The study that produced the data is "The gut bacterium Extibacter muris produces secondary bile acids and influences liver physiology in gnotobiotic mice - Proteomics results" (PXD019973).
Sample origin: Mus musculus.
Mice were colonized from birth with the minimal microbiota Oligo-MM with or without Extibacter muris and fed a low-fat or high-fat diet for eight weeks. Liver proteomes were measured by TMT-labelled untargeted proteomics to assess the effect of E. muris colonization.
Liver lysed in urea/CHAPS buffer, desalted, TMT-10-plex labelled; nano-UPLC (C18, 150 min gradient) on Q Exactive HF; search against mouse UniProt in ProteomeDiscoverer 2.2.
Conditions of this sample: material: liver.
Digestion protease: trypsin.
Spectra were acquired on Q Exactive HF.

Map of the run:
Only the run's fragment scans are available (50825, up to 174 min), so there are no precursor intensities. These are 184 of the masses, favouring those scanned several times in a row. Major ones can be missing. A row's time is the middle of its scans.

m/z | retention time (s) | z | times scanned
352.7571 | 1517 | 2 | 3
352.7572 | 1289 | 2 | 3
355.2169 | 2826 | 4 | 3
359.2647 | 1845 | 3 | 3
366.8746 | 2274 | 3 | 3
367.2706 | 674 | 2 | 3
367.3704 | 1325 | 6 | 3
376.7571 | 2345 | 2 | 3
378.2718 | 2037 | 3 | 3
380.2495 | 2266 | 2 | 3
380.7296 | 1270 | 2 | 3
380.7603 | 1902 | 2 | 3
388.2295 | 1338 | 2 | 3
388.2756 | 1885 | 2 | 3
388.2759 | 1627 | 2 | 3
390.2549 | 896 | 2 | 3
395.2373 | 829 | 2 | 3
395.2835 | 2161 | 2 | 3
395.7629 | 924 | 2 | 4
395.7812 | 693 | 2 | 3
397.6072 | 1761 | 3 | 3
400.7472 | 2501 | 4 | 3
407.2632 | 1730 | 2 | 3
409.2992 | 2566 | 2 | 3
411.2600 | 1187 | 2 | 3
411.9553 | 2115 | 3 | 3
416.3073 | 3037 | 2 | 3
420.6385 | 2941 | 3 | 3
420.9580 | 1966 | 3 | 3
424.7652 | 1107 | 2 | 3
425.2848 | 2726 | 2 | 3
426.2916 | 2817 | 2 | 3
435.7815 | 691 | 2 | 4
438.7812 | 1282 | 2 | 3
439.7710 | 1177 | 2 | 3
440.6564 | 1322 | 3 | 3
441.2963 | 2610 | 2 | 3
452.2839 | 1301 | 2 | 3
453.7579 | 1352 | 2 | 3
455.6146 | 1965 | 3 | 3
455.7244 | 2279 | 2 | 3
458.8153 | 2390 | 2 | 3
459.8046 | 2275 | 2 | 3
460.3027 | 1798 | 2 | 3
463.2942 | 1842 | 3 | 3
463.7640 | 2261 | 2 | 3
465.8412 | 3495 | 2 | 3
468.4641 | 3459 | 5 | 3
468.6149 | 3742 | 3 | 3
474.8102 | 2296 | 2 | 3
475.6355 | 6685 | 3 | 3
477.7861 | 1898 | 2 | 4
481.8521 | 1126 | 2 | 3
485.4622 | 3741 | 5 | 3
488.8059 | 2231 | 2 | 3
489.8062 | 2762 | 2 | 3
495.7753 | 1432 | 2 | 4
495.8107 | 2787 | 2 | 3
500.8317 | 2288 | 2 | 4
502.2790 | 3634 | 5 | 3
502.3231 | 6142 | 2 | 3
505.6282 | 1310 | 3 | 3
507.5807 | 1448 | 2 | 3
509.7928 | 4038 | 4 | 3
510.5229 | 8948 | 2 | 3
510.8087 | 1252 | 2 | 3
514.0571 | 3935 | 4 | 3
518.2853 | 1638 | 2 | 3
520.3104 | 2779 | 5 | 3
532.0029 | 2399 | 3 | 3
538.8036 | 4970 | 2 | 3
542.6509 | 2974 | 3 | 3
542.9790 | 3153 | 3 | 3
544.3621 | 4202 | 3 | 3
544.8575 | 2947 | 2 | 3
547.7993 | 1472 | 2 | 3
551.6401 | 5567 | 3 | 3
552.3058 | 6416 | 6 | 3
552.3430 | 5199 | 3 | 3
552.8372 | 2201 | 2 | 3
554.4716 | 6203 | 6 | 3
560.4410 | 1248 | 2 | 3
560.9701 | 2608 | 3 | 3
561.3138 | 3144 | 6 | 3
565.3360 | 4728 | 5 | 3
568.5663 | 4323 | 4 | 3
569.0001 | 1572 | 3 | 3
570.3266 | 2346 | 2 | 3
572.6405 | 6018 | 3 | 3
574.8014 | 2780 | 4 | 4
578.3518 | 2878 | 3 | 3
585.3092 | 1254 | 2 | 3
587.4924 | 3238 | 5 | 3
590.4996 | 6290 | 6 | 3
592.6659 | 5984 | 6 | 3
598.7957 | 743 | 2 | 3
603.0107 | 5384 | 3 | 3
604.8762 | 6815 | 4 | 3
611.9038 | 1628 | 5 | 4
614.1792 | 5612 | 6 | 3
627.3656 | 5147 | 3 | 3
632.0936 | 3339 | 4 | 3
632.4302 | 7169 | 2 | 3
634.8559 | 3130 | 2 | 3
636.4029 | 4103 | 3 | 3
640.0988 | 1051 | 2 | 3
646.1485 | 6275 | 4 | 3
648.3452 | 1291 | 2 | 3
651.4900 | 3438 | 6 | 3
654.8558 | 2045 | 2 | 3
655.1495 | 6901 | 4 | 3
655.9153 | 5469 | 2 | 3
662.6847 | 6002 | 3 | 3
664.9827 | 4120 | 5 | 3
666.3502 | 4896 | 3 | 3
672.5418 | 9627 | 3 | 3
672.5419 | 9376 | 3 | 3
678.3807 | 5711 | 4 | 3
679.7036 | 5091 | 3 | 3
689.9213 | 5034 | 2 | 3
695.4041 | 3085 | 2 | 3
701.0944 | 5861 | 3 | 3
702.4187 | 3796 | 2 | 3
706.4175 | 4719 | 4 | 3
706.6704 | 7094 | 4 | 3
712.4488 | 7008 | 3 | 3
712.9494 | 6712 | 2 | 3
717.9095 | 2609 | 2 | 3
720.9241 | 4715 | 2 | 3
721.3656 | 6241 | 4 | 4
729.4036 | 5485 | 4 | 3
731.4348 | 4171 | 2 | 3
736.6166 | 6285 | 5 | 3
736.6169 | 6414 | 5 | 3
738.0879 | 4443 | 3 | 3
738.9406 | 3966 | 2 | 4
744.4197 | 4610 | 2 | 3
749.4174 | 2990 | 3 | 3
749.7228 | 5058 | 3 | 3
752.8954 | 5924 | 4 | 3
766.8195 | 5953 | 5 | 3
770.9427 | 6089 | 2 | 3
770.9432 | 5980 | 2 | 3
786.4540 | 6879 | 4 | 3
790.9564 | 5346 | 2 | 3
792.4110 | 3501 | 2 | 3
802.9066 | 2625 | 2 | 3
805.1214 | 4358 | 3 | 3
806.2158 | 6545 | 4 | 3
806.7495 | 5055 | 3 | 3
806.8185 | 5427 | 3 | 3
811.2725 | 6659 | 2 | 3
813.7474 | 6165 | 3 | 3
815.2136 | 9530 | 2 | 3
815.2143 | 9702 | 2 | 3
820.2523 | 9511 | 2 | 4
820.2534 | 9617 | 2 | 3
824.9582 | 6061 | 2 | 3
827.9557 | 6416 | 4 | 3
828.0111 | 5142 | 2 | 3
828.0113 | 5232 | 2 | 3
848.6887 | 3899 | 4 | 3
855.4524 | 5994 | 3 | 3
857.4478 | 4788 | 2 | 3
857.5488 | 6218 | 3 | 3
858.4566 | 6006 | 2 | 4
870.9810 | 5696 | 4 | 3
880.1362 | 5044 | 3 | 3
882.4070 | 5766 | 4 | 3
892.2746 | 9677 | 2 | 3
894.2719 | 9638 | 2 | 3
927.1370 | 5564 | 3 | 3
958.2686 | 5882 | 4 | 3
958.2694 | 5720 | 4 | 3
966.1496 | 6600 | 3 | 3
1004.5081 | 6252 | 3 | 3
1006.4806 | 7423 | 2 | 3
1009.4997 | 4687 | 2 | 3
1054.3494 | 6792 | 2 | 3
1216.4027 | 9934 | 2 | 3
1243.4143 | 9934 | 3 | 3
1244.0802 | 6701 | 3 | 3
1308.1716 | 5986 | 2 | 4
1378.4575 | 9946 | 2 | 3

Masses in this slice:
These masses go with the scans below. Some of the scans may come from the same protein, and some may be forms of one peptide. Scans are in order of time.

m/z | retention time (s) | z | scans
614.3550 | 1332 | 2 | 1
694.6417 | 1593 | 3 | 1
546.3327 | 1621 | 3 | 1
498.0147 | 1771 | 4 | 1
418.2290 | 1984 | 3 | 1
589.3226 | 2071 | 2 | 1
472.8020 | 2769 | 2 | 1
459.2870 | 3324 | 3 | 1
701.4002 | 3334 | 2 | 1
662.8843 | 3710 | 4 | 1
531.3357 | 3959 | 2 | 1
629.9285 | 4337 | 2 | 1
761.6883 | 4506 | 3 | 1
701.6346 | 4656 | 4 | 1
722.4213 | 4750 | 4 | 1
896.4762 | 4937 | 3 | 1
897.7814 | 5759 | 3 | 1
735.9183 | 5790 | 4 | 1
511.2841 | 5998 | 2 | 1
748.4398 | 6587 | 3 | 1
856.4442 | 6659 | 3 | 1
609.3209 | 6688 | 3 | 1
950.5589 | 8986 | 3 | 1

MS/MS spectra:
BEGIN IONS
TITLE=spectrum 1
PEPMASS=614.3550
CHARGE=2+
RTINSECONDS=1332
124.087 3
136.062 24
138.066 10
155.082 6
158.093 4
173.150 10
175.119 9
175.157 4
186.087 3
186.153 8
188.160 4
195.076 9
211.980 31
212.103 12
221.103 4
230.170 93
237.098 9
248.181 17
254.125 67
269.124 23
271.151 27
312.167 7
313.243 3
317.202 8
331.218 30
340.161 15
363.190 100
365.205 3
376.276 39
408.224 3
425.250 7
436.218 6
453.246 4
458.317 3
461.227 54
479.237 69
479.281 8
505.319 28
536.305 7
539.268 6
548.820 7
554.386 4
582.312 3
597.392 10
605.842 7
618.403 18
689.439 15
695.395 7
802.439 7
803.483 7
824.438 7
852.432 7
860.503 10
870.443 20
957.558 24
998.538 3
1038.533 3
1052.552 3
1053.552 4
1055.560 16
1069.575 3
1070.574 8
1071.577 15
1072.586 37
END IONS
Likeliest peptide: NRPGNALEK[+229.1629]
P(correct): 99%
Labelled peaks: 230.170: cleaved tag | 254.125: b2-NH3 | 269.124: internal-PGN | 271.151: b2 | 340.161: internal-PGNA | 376.276: y1 | 453.246: internal-PGNAL | 479.281: y7²⁺ | 505.319: y2 | 539.268: b5 | 548.820: y8-NH3²⁺ | 605.842: prec-NH3²⁺ | 618.403: y3 | 689.439: y4 | 803.483: y5 | 824.438: a8 | 852.432: b8 | 860.503: y6 | 957.558: y7

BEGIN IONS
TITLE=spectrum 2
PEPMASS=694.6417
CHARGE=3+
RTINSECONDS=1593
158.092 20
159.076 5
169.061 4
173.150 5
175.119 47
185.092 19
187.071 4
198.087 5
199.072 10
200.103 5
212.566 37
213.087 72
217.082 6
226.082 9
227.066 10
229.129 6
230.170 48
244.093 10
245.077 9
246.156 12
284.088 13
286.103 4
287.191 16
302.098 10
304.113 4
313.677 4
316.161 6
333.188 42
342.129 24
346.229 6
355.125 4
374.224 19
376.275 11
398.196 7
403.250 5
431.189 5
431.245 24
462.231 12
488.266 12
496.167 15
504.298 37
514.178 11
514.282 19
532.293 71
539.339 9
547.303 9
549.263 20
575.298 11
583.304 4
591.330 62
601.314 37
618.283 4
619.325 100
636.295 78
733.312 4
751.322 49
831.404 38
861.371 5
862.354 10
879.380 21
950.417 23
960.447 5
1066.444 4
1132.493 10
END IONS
Likeliest peptide: [+229.1629]-GSGTSPDEGDAQDSSESAR
P(correct): 99%
Labelled peaks: 158.092: y1-NH3 | 159.076: internal-GT | 169.061: internal-EG-H2O | 175.119: y1 | 185.092: internal-SP | 187.071: internal-EG | 199.072: internal-SE-H2O | 200.103: internal-AQ | 213.087: internal-PD | 217.082: internal-SE | 227.066: internal-DE-H2O | 229.129: y2-NH3 | 230.170: cleaved tag | 244.093: internal-QD | 245.077: internal-DE | 246.156: y2 | 284.088: internal-DEG-H2O | 286.103: internal-SSE-H2O | 287.191: b1 | 302.098: internal-DEG | 304.113: internal-SSE | 316.161: y3-NH3 | 333.188: y3 | 342.129: internal-PDE | 346.229: a2 | 374.224: b2 | 403.250: a3 | 431.189: y8-H2O²⁺ | 431.245: b3 | 462.231: y4 | 504.298: a4 | 514.178: internal-PDEGD | 514.282: b4-H2O | 532.293: b4 | 549.263: y5 | 591.330: a5 | 601.314: b5-H2O | 618.283: y6-H2O | 619.325: b5 | 636.295: y6 | 733.312: y7-H2O | 751.322: y7 | 831.404: b7 | 861.371: y8-H2O | 862.354: y8-NH3 | 879.380: y8 | 950.417: y9 | 960.447: b8 | 1132.493: b10

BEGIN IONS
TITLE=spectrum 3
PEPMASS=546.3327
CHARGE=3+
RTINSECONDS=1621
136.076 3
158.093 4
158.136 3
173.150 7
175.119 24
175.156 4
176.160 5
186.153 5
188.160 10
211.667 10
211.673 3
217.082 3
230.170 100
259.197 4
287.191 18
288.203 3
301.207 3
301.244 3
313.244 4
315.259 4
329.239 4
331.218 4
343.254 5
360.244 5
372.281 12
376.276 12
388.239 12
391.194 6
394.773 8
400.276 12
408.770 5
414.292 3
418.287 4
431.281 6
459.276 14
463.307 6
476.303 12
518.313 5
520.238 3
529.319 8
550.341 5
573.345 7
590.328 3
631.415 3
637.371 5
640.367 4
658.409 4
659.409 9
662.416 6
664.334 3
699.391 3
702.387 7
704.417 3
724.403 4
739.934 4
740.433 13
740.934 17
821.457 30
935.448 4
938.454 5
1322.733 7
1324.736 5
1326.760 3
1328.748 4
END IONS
Likeliest peptide: [+229.1629]-GTAK[+229.1629]PSSSSK[+229.1629]
P(correct): 99%
Labelled peaks: 230.170: cleaved tag | 259.197: a1 | 287.191: b1 | 360.244: a2 | 376.276: y1 | 388.239: b2 | 408.770: b4²⁺ | 431.281: a3 | 459.276: b3 | 463.307: y2 | 550.341: y3 | 637.371: y4 | 724.403: y5 | 821.457: y6

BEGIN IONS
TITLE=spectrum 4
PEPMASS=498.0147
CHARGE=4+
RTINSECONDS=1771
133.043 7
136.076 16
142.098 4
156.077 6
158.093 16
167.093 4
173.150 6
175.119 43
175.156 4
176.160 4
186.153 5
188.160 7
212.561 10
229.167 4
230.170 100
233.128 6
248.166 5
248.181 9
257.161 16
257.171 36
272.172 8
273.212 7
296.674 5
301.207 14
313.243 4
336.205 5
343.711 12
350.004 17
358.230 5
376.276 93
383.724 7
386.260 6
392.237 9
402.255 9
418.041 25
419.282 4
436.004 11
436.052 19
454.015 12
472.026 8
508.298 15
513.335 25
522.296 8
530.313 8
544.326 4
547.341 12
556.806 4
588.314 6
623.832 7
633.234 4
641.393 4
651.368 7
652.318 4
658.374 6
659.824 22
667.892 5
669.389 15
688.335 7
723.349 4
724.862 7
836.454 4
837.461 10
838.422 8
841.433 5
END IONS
Likeliest peptide: [+229.1629]-ATQRPPYC[+57.0215]DGTHK[+229.1629]
P(correct): 99%
Labelled peaks: 133.043: immonium C(cam) | 136.076: immonium Y | 230.170: cleaved tag | 257.171: y2²⁺ | 273.212: a1 | 301.207: b1 | 336.205: y4²⁺ | 343.711: b4²⁺ | 376.276: y1 | 383.724: b5-NH3²⁺ | 392.237: b5²⁺ | 402.255: b2 | 513.335: y2 | 522.296: b7²⁺ | 530.313: b3 | 633.234: internal-PPYC[+57.0215]D | 652.318: y9²⁺ | 659.824: b9²⁺ | 669.389: b4-NH3 | 688.335: b10²⁺

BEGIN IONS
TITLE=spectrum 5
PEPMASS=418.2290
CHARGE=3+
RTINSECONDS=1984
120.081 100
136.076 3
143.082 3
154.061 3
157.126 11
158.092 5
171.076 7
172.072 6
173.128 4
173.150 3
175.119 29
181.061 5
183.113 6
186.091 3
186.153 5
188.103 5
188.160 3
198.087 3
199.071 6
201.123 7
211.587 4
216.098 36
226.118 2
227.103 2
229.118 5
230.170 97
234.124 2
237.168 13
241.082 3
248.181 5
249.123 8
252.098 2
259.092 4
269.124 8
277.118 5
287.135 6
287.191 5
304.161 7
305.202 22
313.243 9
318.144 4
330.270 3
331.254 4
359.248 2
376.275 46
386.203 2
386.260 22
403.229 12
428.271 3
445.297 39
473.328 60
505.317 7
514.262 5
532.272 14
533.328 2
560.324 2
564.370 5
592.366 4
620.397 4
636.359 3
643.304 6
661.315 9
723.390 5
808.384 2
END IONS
Likeliest peptide: SK[+229.1629]FEEVER
P(correct): 99%
Labelled peaks: 120.081: immonium F | 158.092: y1-NH3 | 175.119: y1 | 230.170: cleaved tag | 287.135: y2-NH3 | 304.161: y2 | 386.203: y3-NH3 | 403.229: y3 | 428.271: b2-NH3 | 445.297: b2 | 514.262: y4-H2O | 532.272: y4 | 564.370: a3 | 592.366: b3 | 643.304: y5-H2O | 661.315: y5 | 808.384: y6

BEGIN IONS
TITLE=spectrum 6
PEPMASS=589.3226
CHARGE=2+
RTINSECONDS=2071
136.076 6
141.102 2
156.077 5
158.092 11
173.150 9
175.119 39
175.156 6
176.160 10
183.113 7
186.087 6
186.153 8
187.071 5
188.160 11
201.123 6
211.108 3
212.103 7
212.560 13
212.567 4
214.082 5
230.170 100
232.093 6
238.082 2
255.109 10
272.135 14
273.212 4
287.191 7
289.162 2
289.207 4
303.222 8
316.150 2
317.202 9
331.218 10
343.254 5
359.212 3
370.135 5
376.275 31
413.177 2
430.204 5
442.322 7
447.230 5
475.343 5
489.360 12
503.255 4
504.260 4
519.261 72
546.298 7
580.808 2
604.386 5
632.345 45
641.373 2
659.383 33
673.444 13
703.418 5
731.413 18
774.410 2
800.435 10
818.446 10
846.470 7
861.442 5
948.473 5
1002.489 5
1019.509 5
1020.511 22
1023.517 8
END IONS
Likeliest peptide: [+229.1629]-SSDLVSANR
P(correct): 99%
Labelled peaks: 158.092: y1-NH3 | 175.119: y1 | 186.087: internal-AN | 230.170: cleaved tag | 272.135: y2-NH3 | 289.162: y2 | 289.207: a1 | 316.150: internal-SDL | 317.202: b1 | 430.204: y4-NH3 | 447.230: y4 | 519.261: b3 | 546.298: y5 | 580.808: prec-NH3²⁺ | 632.345: b4 | 641.373: y6-H2O | 659.383: y6 | 703.418: a5 | 731.413: b5 | 774.410: y7 | 800.435: b6-H2O | 818.446: b6 | 861.442: y8

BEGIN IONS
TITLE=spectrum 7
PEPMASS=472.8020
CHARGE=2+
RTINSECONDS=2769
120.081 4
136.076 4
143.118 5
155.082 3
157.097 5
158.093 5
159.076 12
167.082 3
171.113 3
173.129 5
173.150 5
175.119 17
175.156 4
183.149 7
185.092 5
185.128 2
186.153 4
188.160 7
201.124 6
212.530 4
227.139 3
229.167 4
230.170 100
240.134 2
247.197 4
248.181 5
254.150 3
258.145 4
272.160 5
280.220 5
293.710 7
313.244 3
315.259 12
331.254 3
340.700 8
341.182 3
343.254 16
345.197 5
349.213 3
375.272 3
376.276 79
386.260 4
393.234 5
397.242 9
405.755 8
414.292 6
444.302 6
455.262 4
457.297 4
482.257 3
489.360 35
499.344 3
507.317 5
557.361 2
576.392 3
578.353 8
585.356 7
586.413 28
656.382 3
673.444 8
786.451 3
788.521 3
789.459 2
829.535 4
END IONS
Likeliest peptide: TGLSPIK[+229.1629]
P(correct): 95%
Labelled peaks: 159.076: b2 | 230.170: cleaved tag | 240.134: internal-GLS-H2O | 254.150: b3-H2O | 258.145: internal-GLS | 272.160: b3 | 341.182: b4-H2O | 376.276: y1 | 489.360: y2 | 586.413: y3 | 673.444: y4

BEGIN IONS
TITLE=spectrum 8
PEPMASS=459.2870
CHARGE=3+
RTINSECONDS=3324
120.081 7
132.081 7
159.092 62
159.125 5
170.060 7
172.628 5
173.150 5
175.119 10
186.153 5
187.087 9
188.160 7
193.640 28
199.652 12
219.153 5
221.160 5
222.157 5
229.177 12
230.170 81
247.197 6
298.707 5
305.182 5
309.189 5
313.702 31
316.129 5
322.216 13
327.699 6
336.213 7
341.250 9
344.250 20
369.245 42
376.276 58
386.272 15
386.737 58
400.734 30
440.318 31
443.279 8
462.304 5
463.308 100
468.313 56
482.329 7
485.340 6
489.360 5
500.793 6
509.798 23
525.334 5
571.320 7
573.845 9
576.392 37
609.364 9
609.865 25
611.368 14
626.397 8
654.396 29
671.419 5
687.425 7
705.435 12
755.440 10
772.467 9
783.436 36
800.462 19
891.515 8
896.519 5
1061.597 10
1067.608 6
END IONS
Likeliest peptide: [+229.1629]-RVWELSK[+229.1629]
P(correct): 99%
Labelled peaks: 159.092: immonium W | 193.640: b1²⁺ | 230.170: cleaved tag | 316.129: internal-WE | 327.699: b3-NH3²⁺ | 336.213: b3²⁺ | 376.276: y1 | 386.272: b1 | 400.734: b4²⁺ | 463.308: y2 | 468.313: b2-NH3 | 485.340: b2 | 500.793: b6²⁺ | 576.392: y3 | 654.396: b3-NH3 | 671.419: b3 | 687.425: y4-H2O | 705.435: y4 | 772.467: a4 | 783.436: b4-NH3 | 800.462: b4 | 891.515: y5 | 896.519: b5-NH3

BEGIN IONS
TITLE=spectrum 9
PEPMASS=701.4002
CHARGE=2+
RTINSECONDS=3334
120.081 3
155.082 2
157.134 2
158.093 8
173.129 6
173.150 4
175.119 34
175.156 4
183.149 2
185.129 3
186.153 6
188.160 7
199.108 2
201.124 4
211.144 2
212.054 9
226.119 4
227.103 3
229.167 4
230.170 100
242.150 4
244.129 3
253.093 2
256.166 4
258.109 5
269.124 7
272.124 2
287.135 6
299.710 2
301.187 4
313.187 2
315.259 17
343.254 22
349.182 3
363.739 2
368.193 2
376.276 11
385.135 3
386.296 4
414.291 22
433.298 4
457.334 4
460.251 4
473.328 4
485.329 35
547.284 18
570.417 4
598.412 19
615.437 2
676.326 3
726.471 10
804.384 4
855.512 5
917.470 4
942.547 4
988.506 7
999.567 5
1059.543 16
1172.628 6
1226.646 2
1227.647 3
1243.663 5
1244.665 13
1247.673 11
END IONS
Likeliest peptide: [+229.1629]-LAAIQESGVER
P(correct): 99%
Labelled peaks: 157.134: internal-AI-CO | 158.093: y1-NH3 | 175.119: y1 | 185.129: internal-AI | 226.119: internal-SGV-H2O | 230.170: cleaved tag | 242.150: internal-IQ | 244.129: internal-SGV | 256.166: internal-AAI | 258.109: internal-QE | 287.135: y2-NH3 | 313.187: internal-AIQ | 315.259: a1 | 343.254: b1 | 386.296: a2 | 414.291: b2 | 457.334: a3 | 460.251: y4 | 485.329: b3 | 547.284: y5 | 570.417: a4 | 598.412: b4 | 676.326: y6 | 726.471: b5 | 804.384: y7 | 855.512: b6 | 917.470: y8 | 942.547: b7 | 988.506: y9 | 999.567: b8 | 1059.543: y10

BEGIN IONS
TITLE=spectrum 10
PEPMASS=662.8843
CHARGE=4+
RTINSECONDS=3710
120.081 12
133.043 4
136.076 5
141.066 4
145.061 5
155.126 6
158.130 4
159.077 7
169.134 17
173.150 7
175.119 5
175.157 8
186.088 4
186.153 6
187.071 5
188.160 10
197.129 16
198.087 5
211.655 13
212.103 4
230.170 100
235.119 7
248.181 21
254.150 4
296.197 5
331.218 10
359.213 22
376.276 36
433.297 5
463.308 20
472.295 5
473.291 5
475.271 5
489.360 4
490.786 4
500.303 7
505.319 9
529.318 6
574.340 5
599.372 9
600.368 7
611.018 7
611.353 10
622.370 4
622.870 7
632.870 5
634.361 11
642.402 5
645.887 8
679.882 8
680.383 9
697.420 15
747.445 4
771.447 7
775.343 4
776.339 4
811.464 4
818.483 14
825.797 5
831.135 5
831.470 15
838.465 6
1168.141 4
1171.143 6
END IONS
Likeliest peptide: [+229.1629]-ELGLEK[+229.1629]DDK[+229.1629]DAIEEK[+229.1629]
P(correct): 99%
Labelled peaks: 230.170: cleaved tag | 331.218: a1 | 359.213: b1 | 376.276: y1 | 472.295: b2 | 505.319: y2 | 529.318: b3 | 611.018: b10³⁺ | 611.353: b10³⁺ M+1 | 622.370: b7²⁺ | 634.361: y3 | 642.402: b4 | 645.887: y7²⁺ | 679.882: b8²⁺ | 680.383: b8²⁺ M+1 | 747.445: y4 | 771.447: b5 | 818.483: y5

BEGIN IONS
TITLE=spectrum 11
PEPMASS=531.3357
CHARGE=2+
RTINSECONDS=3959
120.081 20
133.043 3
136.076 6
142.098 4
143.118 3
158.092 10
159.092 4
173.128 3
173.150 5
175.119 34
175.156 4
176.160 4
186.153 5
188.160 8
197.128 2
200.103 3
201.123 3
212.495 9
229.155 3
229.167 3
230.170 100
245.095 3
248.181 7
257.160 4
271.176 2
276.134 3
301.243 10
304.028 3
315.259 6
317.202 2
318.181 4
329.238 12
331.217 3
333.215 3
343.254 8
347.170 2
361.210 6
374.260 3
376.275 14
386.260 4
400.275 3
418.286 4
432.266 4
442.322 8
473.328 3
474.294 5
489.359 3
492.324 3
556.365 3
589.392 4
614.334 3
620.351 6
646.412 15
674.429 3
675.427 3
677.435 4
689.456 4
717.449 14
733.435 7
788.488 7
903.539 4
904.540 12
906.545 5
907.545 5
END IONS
Likeliest peptide: [+229.1629]-VLFGAAVR
P(correct): 99%
Labelled peaks: 120.081: immonium F | 158.092: y1-NH3 | 175.119: y1 | 200.103: internal-GAA | 230.170: cleaved tag | 257.160: y2-NH3 | 276.134: internal-FGA | 301.243: a1 | 318.181: internal-LFG | 329.238: b1 | 347.170: internal-FGAA | 442.322: b2 | 589.392: b3 | 620.351: y6 | 646.412: b4 | 689.456: a5 | 717.449: b5 | 733.435: y7 | 788.488: b6

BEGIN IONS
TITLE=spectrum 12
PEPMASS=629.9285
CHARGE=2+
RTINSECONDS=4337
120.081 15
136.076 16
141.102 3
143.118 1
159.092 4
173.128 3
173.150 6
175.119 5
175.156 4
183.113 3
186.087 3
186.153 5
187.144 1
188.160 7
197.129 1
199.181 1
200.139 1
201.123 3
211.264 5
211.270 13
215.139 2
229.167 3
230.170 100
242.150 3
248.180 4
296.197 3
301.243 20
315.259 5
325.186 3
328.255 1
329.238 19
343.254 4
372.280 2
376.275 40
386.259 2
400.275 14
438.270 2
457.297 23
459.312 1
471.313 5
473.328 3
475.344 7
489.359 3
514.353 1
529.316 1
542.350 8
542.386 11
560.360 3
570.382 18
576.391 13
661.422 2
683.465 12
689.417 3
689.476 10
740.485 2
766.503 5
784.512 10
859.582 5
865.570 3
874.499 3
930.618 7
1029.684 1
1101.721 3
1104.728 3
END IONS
Likeliest peptide: [+229.1629]-VAGILTVK[+229.1629]
P(correct): 99%
Labelled peaks: 173.128: internal-TV-CO | 183.113: internal-TV-H2O | 187.144: internal-LT-CO | 197.129: internal-LT-H2O | 201.123: internal-TV | 215.139: internal-LT | 230.170: cleaved tag | 242.150: internal-AGI | 301.243: a1 | 329.238: b1 | 372.280: a2 | 376.275: y1 | 400.275: b2 | 457.297: b3 | 475.344: y2 | 542.386: a4 | 570.382: b4 | 576.391: y3 | 683.465: b5 | 689.476: y4 | 766.503: b6-H2O | 784.512: b6 | 859.582: y6 | 865.570: b7-H2O | 930.618: y7

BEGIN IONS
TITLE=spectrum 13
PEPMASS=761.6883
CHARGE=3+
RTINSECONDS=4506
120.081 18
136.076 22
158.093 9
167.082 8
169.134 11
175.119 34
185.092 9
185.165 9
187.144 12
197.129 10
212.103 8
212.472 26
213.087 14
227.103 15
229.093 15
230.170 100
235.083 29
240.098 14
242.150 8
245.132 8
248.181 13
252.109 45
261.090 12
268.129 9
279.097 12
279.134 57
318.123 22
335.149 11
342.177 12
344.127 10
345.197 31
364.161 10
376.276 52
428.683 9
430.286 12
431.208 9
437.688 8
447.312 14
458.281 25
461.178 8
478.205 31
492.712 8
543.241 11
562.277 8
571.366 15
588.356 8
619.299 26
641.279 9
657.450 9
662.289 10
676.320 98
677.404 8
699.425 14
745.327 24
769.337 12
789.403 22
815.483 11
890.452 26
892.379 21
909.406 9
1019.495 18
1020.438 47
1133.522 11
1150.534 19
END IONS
Likeliest peptide: NHPEPSTEQIMETLGGNLC[+57.0215]R
P(correct): 99%
Labelled peaks: 158.093: y1-NH3 | 167.082: internal-PS-H2O | 175.119: y1 | 185.092: internal-PS | 227.103: internal-PE | 229.093: internal-GGN | 235.083: b2-NH3 | 242.150: internal-QI | 245.132: internal-IM | 252.109: b2 | 261.090: internal-ME | 318.123: y2-NH3 | 335.149: y2 | 342.177: internal-LGGN | 364.161: internal-HPE | 431.208: y3-NH3 | 437.688: b8-H2O²⁺ | 461.178: b4-NH3 | 478.205: b4 | 543.241: internal-PSTEQ | 562.277: y4 | 619.299: y5 | 641.279: internal-PEPSTE | 662.289: b6 | 676.320: y6 | 745.327: b7-H2O | 789.403: y7 | 890.452: y8 | 892.379: b8 | 909.406: b17-H2O²⁺ | 1019.495: y9 | 1020.438: b9 | 1133.522: b10 | 1150.534: y10

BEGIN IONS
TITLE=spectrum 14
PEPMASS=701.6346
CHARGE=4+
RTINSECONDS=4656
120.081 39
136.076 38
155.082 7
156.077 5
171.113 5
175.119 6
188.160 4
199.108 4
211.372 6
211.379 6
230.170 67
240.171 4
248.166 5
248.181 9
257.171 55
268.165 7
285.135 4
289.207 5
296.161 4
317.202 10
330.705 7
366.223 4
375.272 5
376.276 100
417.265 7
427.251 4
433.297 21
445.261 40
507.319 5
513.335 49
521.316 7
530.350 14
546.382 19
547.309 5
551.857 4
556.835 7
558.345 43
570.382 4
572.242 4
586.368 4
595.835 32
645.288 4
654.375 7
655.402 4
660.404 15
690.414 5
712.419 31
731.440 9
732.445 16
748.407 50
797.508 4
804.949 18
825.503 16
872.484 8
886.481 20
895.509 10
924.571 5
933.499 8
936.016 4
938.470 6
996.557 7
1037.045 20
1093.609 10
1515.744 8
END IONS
Likeliest peptide: [+229.1629]-SQLPGIVAGGRDDLYVSDAFHK[+229.1629]
P(correct): 99%
Labelled peaks: 120.081: immonium F | 136.076: immonium Y | 155.082: internal-PG | 171.113: internal-GI | 230.170: cleaved tag | 257.171: y2²⁺ | 268.165: internal-LPG | 285.135: internal-FH | 289.207: a1 | 317.202: b1 | 330.705: y3²⁺ | 366.223: y4²⁺ | 376.276: y1 | 417.265: a2 | 427.251: b2-H2O | 445.261: b2 | 513.335: y2 | 530.350: a3 | 558.345: b3 | 655.402: b4 | 660.404: y3 | 712.419: b5 | 731.440: y4 | 748.407: b13²⁺ | 797.508: a6 | 804.949: b14²⁺ | 825.503: b6 | 886.481: b15²⁺ | 924.571: b7 | 933.499: y6 | 936.016: b16²⁺ | 1037.045: b18²⁺

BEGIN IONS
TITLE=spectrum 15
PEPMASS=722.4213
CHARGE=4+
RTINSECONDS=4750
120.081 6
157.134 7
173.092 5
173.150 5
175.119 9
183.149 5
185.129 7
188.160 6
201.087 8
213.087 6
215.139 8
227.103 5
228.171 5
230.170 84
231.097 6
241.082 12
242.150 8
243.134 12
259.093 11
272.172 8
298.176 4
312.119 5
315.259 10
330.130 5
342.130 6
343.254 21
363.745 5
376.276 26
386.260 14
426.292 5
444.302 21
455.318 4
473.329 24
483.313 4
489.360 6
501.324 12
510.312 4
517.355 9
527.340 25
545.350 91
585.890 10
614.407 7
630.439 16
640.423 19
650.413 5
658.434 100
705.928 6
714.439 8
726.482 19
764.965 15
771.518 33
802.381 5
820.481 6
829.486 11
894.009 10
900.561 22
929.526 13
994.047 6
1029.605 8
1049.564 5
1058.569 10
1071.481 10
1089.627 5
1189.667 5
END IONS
Likeliest peptide: [+229.1629]-LTTIIEEAEETQESK[+229.1629]PK[+229.1629]PR
P(correct): 90%
Labelled peaks: 173.092: internal-EA-CO | 175.119: y1 | 201.087: internal-EA | 213.087: internal-ET-H2O | 215.139: internal-TI | 230.170: cleaved tag | 231.097: internal-ET | 241.082: internal-EE-H2O | 243.134: internal-IE | 259.093: internal-EE | 272.172: y2 | 312.119: internal-EEA-H2O | 315.259: a1 | 330.130: internal-EEA | 343.254: b1 | 363.745: y4²⁺ | 426.292: b2-H2O | 444.302: b2 | 455.318: internal-K[+229.1629]P | 510.312: y9³⁺ | 517.355: a3 | 527.340: b3-H2O | 545.350: b3 | 585.890: y6²⁺ | 630.439: a4 | 640.423: b4-H2O | 650.413: y7²⁺ | 658.434: b4 | 705.928: y8-NH3²⁺ | 714.439: y8²⁺ | 726.482: y4 | 764.965: y9²⁺ | 771.518: b5 | 820.481: y10-H2O²⁺ | 829.486: y10²⁺ | 894.009: y11²⁺ | 900.561: b6 | 929.526: y12²⁺ | 994.047: y13²⁺ | 1029.605: b7 | 1049.564: y14-H2O²⁺ | 1058.569: y14²⁺

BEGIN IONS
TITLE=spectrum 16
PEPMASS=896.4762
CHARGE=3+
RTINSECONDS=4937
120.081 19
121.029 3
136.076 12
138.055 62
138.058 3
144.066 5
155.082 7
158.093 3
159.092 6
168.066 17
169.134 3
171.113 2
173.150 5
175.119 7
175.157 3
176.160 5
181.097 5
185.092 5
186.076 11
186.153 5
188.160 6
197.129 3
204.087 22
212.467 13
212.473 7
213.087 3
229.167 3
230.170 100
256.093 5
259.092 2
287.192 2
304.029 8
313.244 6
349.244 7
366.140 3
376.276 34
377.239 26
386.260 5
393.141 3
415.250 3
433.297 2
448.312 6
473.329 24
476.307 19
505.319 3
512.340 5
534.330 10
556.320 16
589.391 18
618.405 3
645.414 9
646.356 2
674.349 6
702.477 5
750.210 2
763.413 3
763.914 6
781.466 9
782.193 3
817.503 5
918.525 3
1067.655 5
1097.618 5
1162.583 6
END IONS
Likeliest peptide: [+229.1629]-FVLLDDDDAEEEGPK[+229.1629]PGLGGR
P(correct): 90%
Labelled peaks: 120.081: immonium F | 158.093: y1-NH3 | 175.119: y1 | 230.170: cleaved tag | 349.244: a1 | 377.239: b1 | 448.312: a2 | 476.307: b2 | 512.340: internal-GPK[+229.1629] | 534.330: y9²⁺ | 556.320: y6 | 589.391: b3 | 702.477: b4 | 763.413: y13²⁺ | 817.503: b5 | 1067.655: y9 | 1162.583: b8

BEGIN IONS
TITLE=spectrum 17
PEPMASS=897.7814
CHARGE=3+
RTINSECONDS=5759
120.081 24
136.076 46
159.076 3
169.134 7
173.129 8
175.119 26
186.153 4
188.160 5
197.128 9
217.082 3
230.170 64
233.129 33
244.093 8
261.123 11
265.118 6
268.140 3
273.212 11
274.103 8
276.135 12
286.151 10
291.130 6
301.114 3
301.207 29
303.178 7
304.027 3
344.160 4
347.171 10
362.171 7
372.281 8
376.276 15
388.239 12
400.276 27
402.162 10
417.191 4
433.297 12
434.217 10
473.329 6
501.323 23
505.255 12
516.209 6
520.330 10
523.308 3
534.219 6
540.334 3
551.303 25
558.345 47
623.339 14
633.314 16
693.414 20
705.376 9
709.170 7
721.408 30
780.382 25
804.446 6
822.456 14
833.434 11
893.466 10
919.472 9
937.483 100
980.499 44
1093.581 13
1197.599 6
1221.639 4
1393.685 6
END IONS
Likeliest peptide: [+229.1629]-AVTGYTDPYTGDQISLFQAMQR
P(correct): 99%
Labelled peaks: 120.081: immonium F | 136.076: immonium Y | 159.076: internal-TG | 175.119: y1 | 217.082: internal-TD | 230.170: cleaved tag | 233.129: internal-PY-CO | 244.093: internal-DQ | 261.123: internal-PY | 265.118: internal-YT | 273.212: a1 | 274.103: internal-TGD | 276.135: internal-FQ | 286.151: y2-NH3 | 301.114: internal-GDQ | 301.207: b1 | 303.178: y2 | 344.160: internal-PYT-H2O | 347.171: internal-FQA | 362.171: internal-PYT | 372.281: a2 | 400.276: b2 | 402.162: internal-TGDQ | 417.191: y3-NH3 | 434.217: y3 | 473.329: a3 | 501.323: b3 | 505.255: y4 | 534.219: internal-PYTGD | 540.334: b4-H2O | 558.345: b4 | 633.314: y5 | 693.414: a5 | 721.408: b5 | 780.382: y6 | 804.446: b6-H2O | 822.456: b6 | 893.466: y7 | 919.472: b7-H2O | 937.483: b7 | 980.499: y8 | 1093.581: y9 | 1197.599: b9 | 1221.639: y10 | 1393.685: y12

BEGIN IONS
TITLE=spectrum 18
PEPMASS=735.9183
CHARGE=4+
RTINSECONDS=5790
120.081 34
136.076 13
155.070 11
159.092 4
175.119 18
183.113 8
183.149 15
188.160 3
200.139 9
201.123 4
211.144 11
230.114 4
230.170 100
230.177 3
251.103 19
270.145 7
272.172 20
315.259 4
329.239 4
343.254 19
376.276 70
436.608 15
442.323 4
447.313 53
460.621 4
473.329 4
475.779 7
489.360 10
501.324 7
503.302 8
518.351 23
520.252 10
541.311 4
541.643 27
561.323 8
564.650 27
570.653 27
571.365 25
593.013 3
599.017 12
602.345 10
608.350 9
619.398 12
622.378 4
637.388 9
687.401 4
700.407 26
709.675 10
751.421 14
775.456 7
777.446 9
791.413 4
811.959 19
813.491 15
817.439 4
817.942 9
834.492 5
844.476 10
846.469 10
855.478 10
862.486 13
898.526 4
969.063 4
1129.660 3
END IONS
Likeliest peptide: [+229.1629]-VLEELHK[+229.1629]AEDSLLAADETAAK[+229.1629]
P(correct): 99%
Labelled peaks: 183.113: internal-SL-H2O | 201.123: internal-SL | 230.170: cleaved tag | 329.239: b1 | 376.276: y1 | 436.608: b7³⁺ | 442.323: b2 | 447.313: y2 | 475.779: b6²⁺ | 501.324: y3-NH3 | 503.302: b9³⁺ | 518.351: y3 | 541.643: b10³⁺ | 570.653: b11³⁺ | 571.365: b3 | 608.350: b12³⁺ | 619.398: y4 | 700.407: b4 | 811.959: b10²⁺ | 813.491: b5 | 846.469: b11-H2O²⁺ | 855.478: b11²⁺

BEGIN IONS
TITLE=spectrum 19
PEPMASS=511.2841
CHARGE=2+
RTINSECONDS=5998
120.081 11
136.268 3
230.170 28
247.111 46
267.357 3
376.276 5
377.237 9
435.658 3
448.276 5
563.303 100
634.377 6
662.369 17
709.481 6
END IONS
Likeliest peptide: [+229.1629]-FADVIPM
P(correct): 98%
Labelled peaks: 120.081: immonium F | 230.170: cleaved tag | 247.111: y2 | 377.237: b1 | 448.276: b2 | 563.303: b3 | 634.377: a4 | 662.369: b4

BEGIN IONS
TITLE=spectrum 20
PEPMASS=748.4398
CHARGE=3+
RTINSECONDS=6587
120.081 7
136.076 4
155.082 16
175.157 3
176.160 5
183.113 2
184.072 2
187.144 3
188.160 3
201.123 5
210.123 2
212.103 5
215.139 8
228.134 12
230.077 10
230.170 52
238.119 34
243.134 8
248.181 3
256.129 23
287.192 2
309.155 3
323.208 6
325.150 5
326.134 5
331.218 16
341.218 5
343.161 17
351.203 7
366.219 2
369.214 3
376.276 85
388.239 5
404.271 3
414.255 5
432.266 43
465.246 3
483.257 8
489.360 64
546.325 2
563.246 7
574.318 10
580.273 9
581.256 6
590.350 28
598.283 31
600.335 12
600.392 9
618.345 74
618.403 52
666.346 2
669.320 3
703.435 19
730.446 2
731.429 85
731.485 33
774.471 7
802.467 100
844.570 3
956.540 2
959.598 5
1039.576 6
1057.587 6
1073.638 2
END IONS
Likeliest peptide: [+229.1629]-TTWIAPGTLNDLLELK[+229.1629]
P(correct): 99%
Labelled peaks: 155.082: internal-PG | 187.144: internal-TL-CO | 215.139: internal-TL | 228.134: internal-LN | 230.077: internal-ND | 230.170: cleaved tag | 238.119: internal-PGT-H2O | 243.134: internal-LE | 256.129: internal-PGT | 331.218: b1 | 343.161: internal-LND | 369.214: internal-PGTL | 376.276: y1 | 404.271: a2 | 414.255: b2-H2O | 432.266: b2 | 483.257: internal-PGTLN | 489.360: y2 | 590.350: a3 | 598.283: internal-PGTLND | 600.335: b3-H2O | 600.392: y3-H2O | 618.345: b3 | 618.403: y3 | 703.435: a4 | 731.429: b4 | 731.485: y4 | 774.471: a5 | 802.467: b5 | 844.570: y5 | 956.540: b7 | 959.598: y6 | 1039.576: b8-H2O | 1057.587: b8 | 1073.638: y7

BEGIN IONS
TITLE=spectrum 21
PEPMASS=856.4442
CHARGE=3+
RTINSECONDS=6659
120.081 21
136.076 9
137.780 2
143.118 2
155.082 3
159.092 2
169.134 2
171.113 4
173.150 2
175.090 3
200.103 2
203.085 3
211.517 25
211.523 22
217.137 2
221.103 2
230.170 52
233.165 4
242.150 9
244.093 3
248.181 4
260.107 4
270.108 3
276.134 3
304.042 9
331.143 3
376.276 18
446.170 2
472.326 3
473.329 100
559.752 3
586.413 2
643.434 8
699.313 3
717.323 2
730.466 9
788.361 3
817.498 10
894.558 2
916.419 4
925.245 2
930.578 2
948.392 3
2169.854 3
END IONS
Likeliest peptide: VAMQDATAQMAMLQFISSGLPK[+229.1629]
P(correct): 99%
Labelled peaks: 120.081: immonium F | 143.118: a2 | 171.113: b2 | 175.090: internal-AM-CO | 200.103: internal-AQ | 203.085: internal-AM | 230.170: cleaved tag | 242.150: internal-LQ | 244.093: internal-QD | 260.107: internal-MQ | 276.134: internal-QF | 331.143: internal-AMQ | 376.276: y1 | 446.170: internal-AMQD | 473.329: y2 | 586.413: y3 | 643.434: y4 | 699.313: b7-H2O | 717.323: b7 | 730.466: y5 | 788.361: b8 | 817.498: y6 | 916.419: b9 | 930.578: y7

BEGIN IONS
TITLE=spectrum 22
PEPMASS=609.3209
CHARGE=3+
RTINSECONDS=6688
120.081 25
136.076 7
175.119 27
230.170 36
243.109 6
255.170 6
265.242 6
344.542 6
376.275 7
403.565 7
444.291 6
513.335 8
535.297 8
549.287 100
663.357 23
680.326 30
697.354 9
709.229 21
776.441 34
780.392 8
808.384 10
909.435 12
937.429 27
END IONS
Likeliest peptide: [+229.1629]-FGDMQEIIQNFVR
P(correct): 99%
Labelled peaks: 120.081: immonium F | 175.119: y1 | 230.170: cleaved tag | 243.109: internal-QN | 535.297: y4 | 549.287: b3 | 663.357: y5 | 680.326: b4 | 776.441: y6 | 780.392: a5 | 808.384: b5 | 909.435: a6 | 937.429: b6

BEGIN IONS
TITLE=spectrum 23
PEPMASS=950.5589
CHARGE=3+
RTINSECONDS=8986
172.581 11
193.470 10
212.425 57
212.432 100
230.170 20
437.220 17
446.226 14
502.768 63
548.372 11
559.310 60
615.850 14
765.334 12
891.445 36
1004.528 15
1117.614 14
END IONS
Likeliest peptide: [+229.1629]-MDGVSTAILLLLLAVISLSLTFSSR
P(correct): 60%
Labelled peaks: 230.170: cleaved tag | 891.445: b7 | 1004.528: b8 | 1117.614: b9

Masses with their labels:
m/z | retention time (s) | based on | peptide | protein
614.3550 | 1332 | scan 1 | NRPGNALEK[+229.1629] | Uqcrc1
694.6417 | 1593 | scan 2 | [+229.1629]-GSGTSPDEGDAQDSSESAR | Eppk1
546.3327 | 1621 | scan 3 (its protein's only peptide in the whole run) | [+229.1629]-GTAK[+229.1629]PSSSSK[+229.1629] | Ppp2r5d (rests on one peptide)
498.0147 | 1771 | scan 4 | [+229.1629]-ATQRPPYC[+57.0215]DGTHK[+229.1629] | Cisd3
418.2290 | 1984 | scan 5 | SK[+229.1629]FEEVER | Prkcsh
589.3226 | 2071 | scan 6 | [+229.1629]-SSDLVSANR | Serpinc1
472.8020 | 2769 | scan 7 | TGLSPIK[+229.1629] | Cisd3 (or a close relative)
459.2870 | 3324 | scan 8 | [+229.1629]-RVWELSK[+229.1629] | Serpinc1
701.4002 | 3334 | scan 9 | [+229.1629]-LAAIQESGVER | Psmb6
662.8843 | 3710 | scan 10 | [+229.1629]-ELGLEK[+229.1629]DDK[+229.1629]DAIEEK[+229.1629] | Lonp1
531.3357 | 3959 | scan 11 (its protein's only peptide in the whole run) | [+229.1629]-VLFGAAVR | Tsr2 (rests on one peptide)
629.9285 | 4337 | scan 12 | [+229.1629]-VAGILTVK[+229.1629] | Aco2
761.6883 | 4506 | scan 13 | NHPEPSTEQIMETLGGNLC[+57.0215]R | Aox3
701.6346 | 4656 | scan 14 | [+229.1629]-SQLPGIVAGGRDDLYVSDAFHK[+229.1629] | Serpinc1
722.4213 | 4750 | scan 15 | [+229.1629]-LTTIIEEAEETQESK[+229.1629]PK[+229.1629]PR | Eppk1
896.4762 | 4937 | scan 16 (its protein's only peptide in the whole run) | [+229.1629]-FVLLDDDDAEEEGPK[+229.1629]PGLGGR | Tcf25 (rests on one peptide)
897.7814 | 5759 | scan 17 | [+229.1629]-AVTGYTDPYTGDQISLFQAMQR | Eppk1
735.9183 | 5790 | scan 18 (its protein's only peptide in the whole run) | [+229.1629]-VLEELHK[+229.1629]AEDSLLAADETAAK[+229.1629] | Tpm1 (rests on one peptide)
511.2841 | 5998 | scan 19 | [+229.1629]-FADVIPM | Cyp2f2
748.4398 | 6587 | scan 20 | [+229.1629]-TTWIAPGTLNDLLELK[+229.1629] | Aox3
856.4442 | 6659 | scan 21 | VAMQDATAQMAMLQFISSGLPK[+229.1629] | Aco2
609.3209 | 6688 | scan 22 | [+229.1629]-FGDMQEIIQNFVR | Ndrg2
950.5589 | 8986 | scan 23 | [+229.1629]-MDGVSTAILLLLLAVISLSLTFSSR (uncertain) | Cyp2f2, if the peptide is right

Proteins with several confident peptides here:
- Scans 2, 15 and 17: 3 peptides of Epiplakin (Eppk1, Q8R0W0). These scans cover residues 2314-2335, 2571-2589 and 2602-2620 of its 6548 residues.
- Scans 4 and 7: 2 peptides of CDGSH iron-sulfur domain-containing protein 3, mitochondrial (Cisd3, B1AR13). These scans cover residues 90-96 and 112-124 of its 137 residues. 1 of the peptides could also come from a close relative.
- Scans 6, 8 and 14: 3 peptides of Antithrombin-III (Serpinc1, P32261). These scans cover residues 80-86, 170-178 and 382-403 of its 465 residues.
- Scans 12 and 21: 2 peptides of Aconitate hydratase, mitochondrial (Aco2, Q99KI0). These scans cover residues 96-117 and 251-258 of its 780 residues.
- Scans 13 and 20: 2 peptides of Aldehyde oxidase 3 (Aox3, G3X982). These scans cover residues 134-153 and 241-256 of its 1335 residues.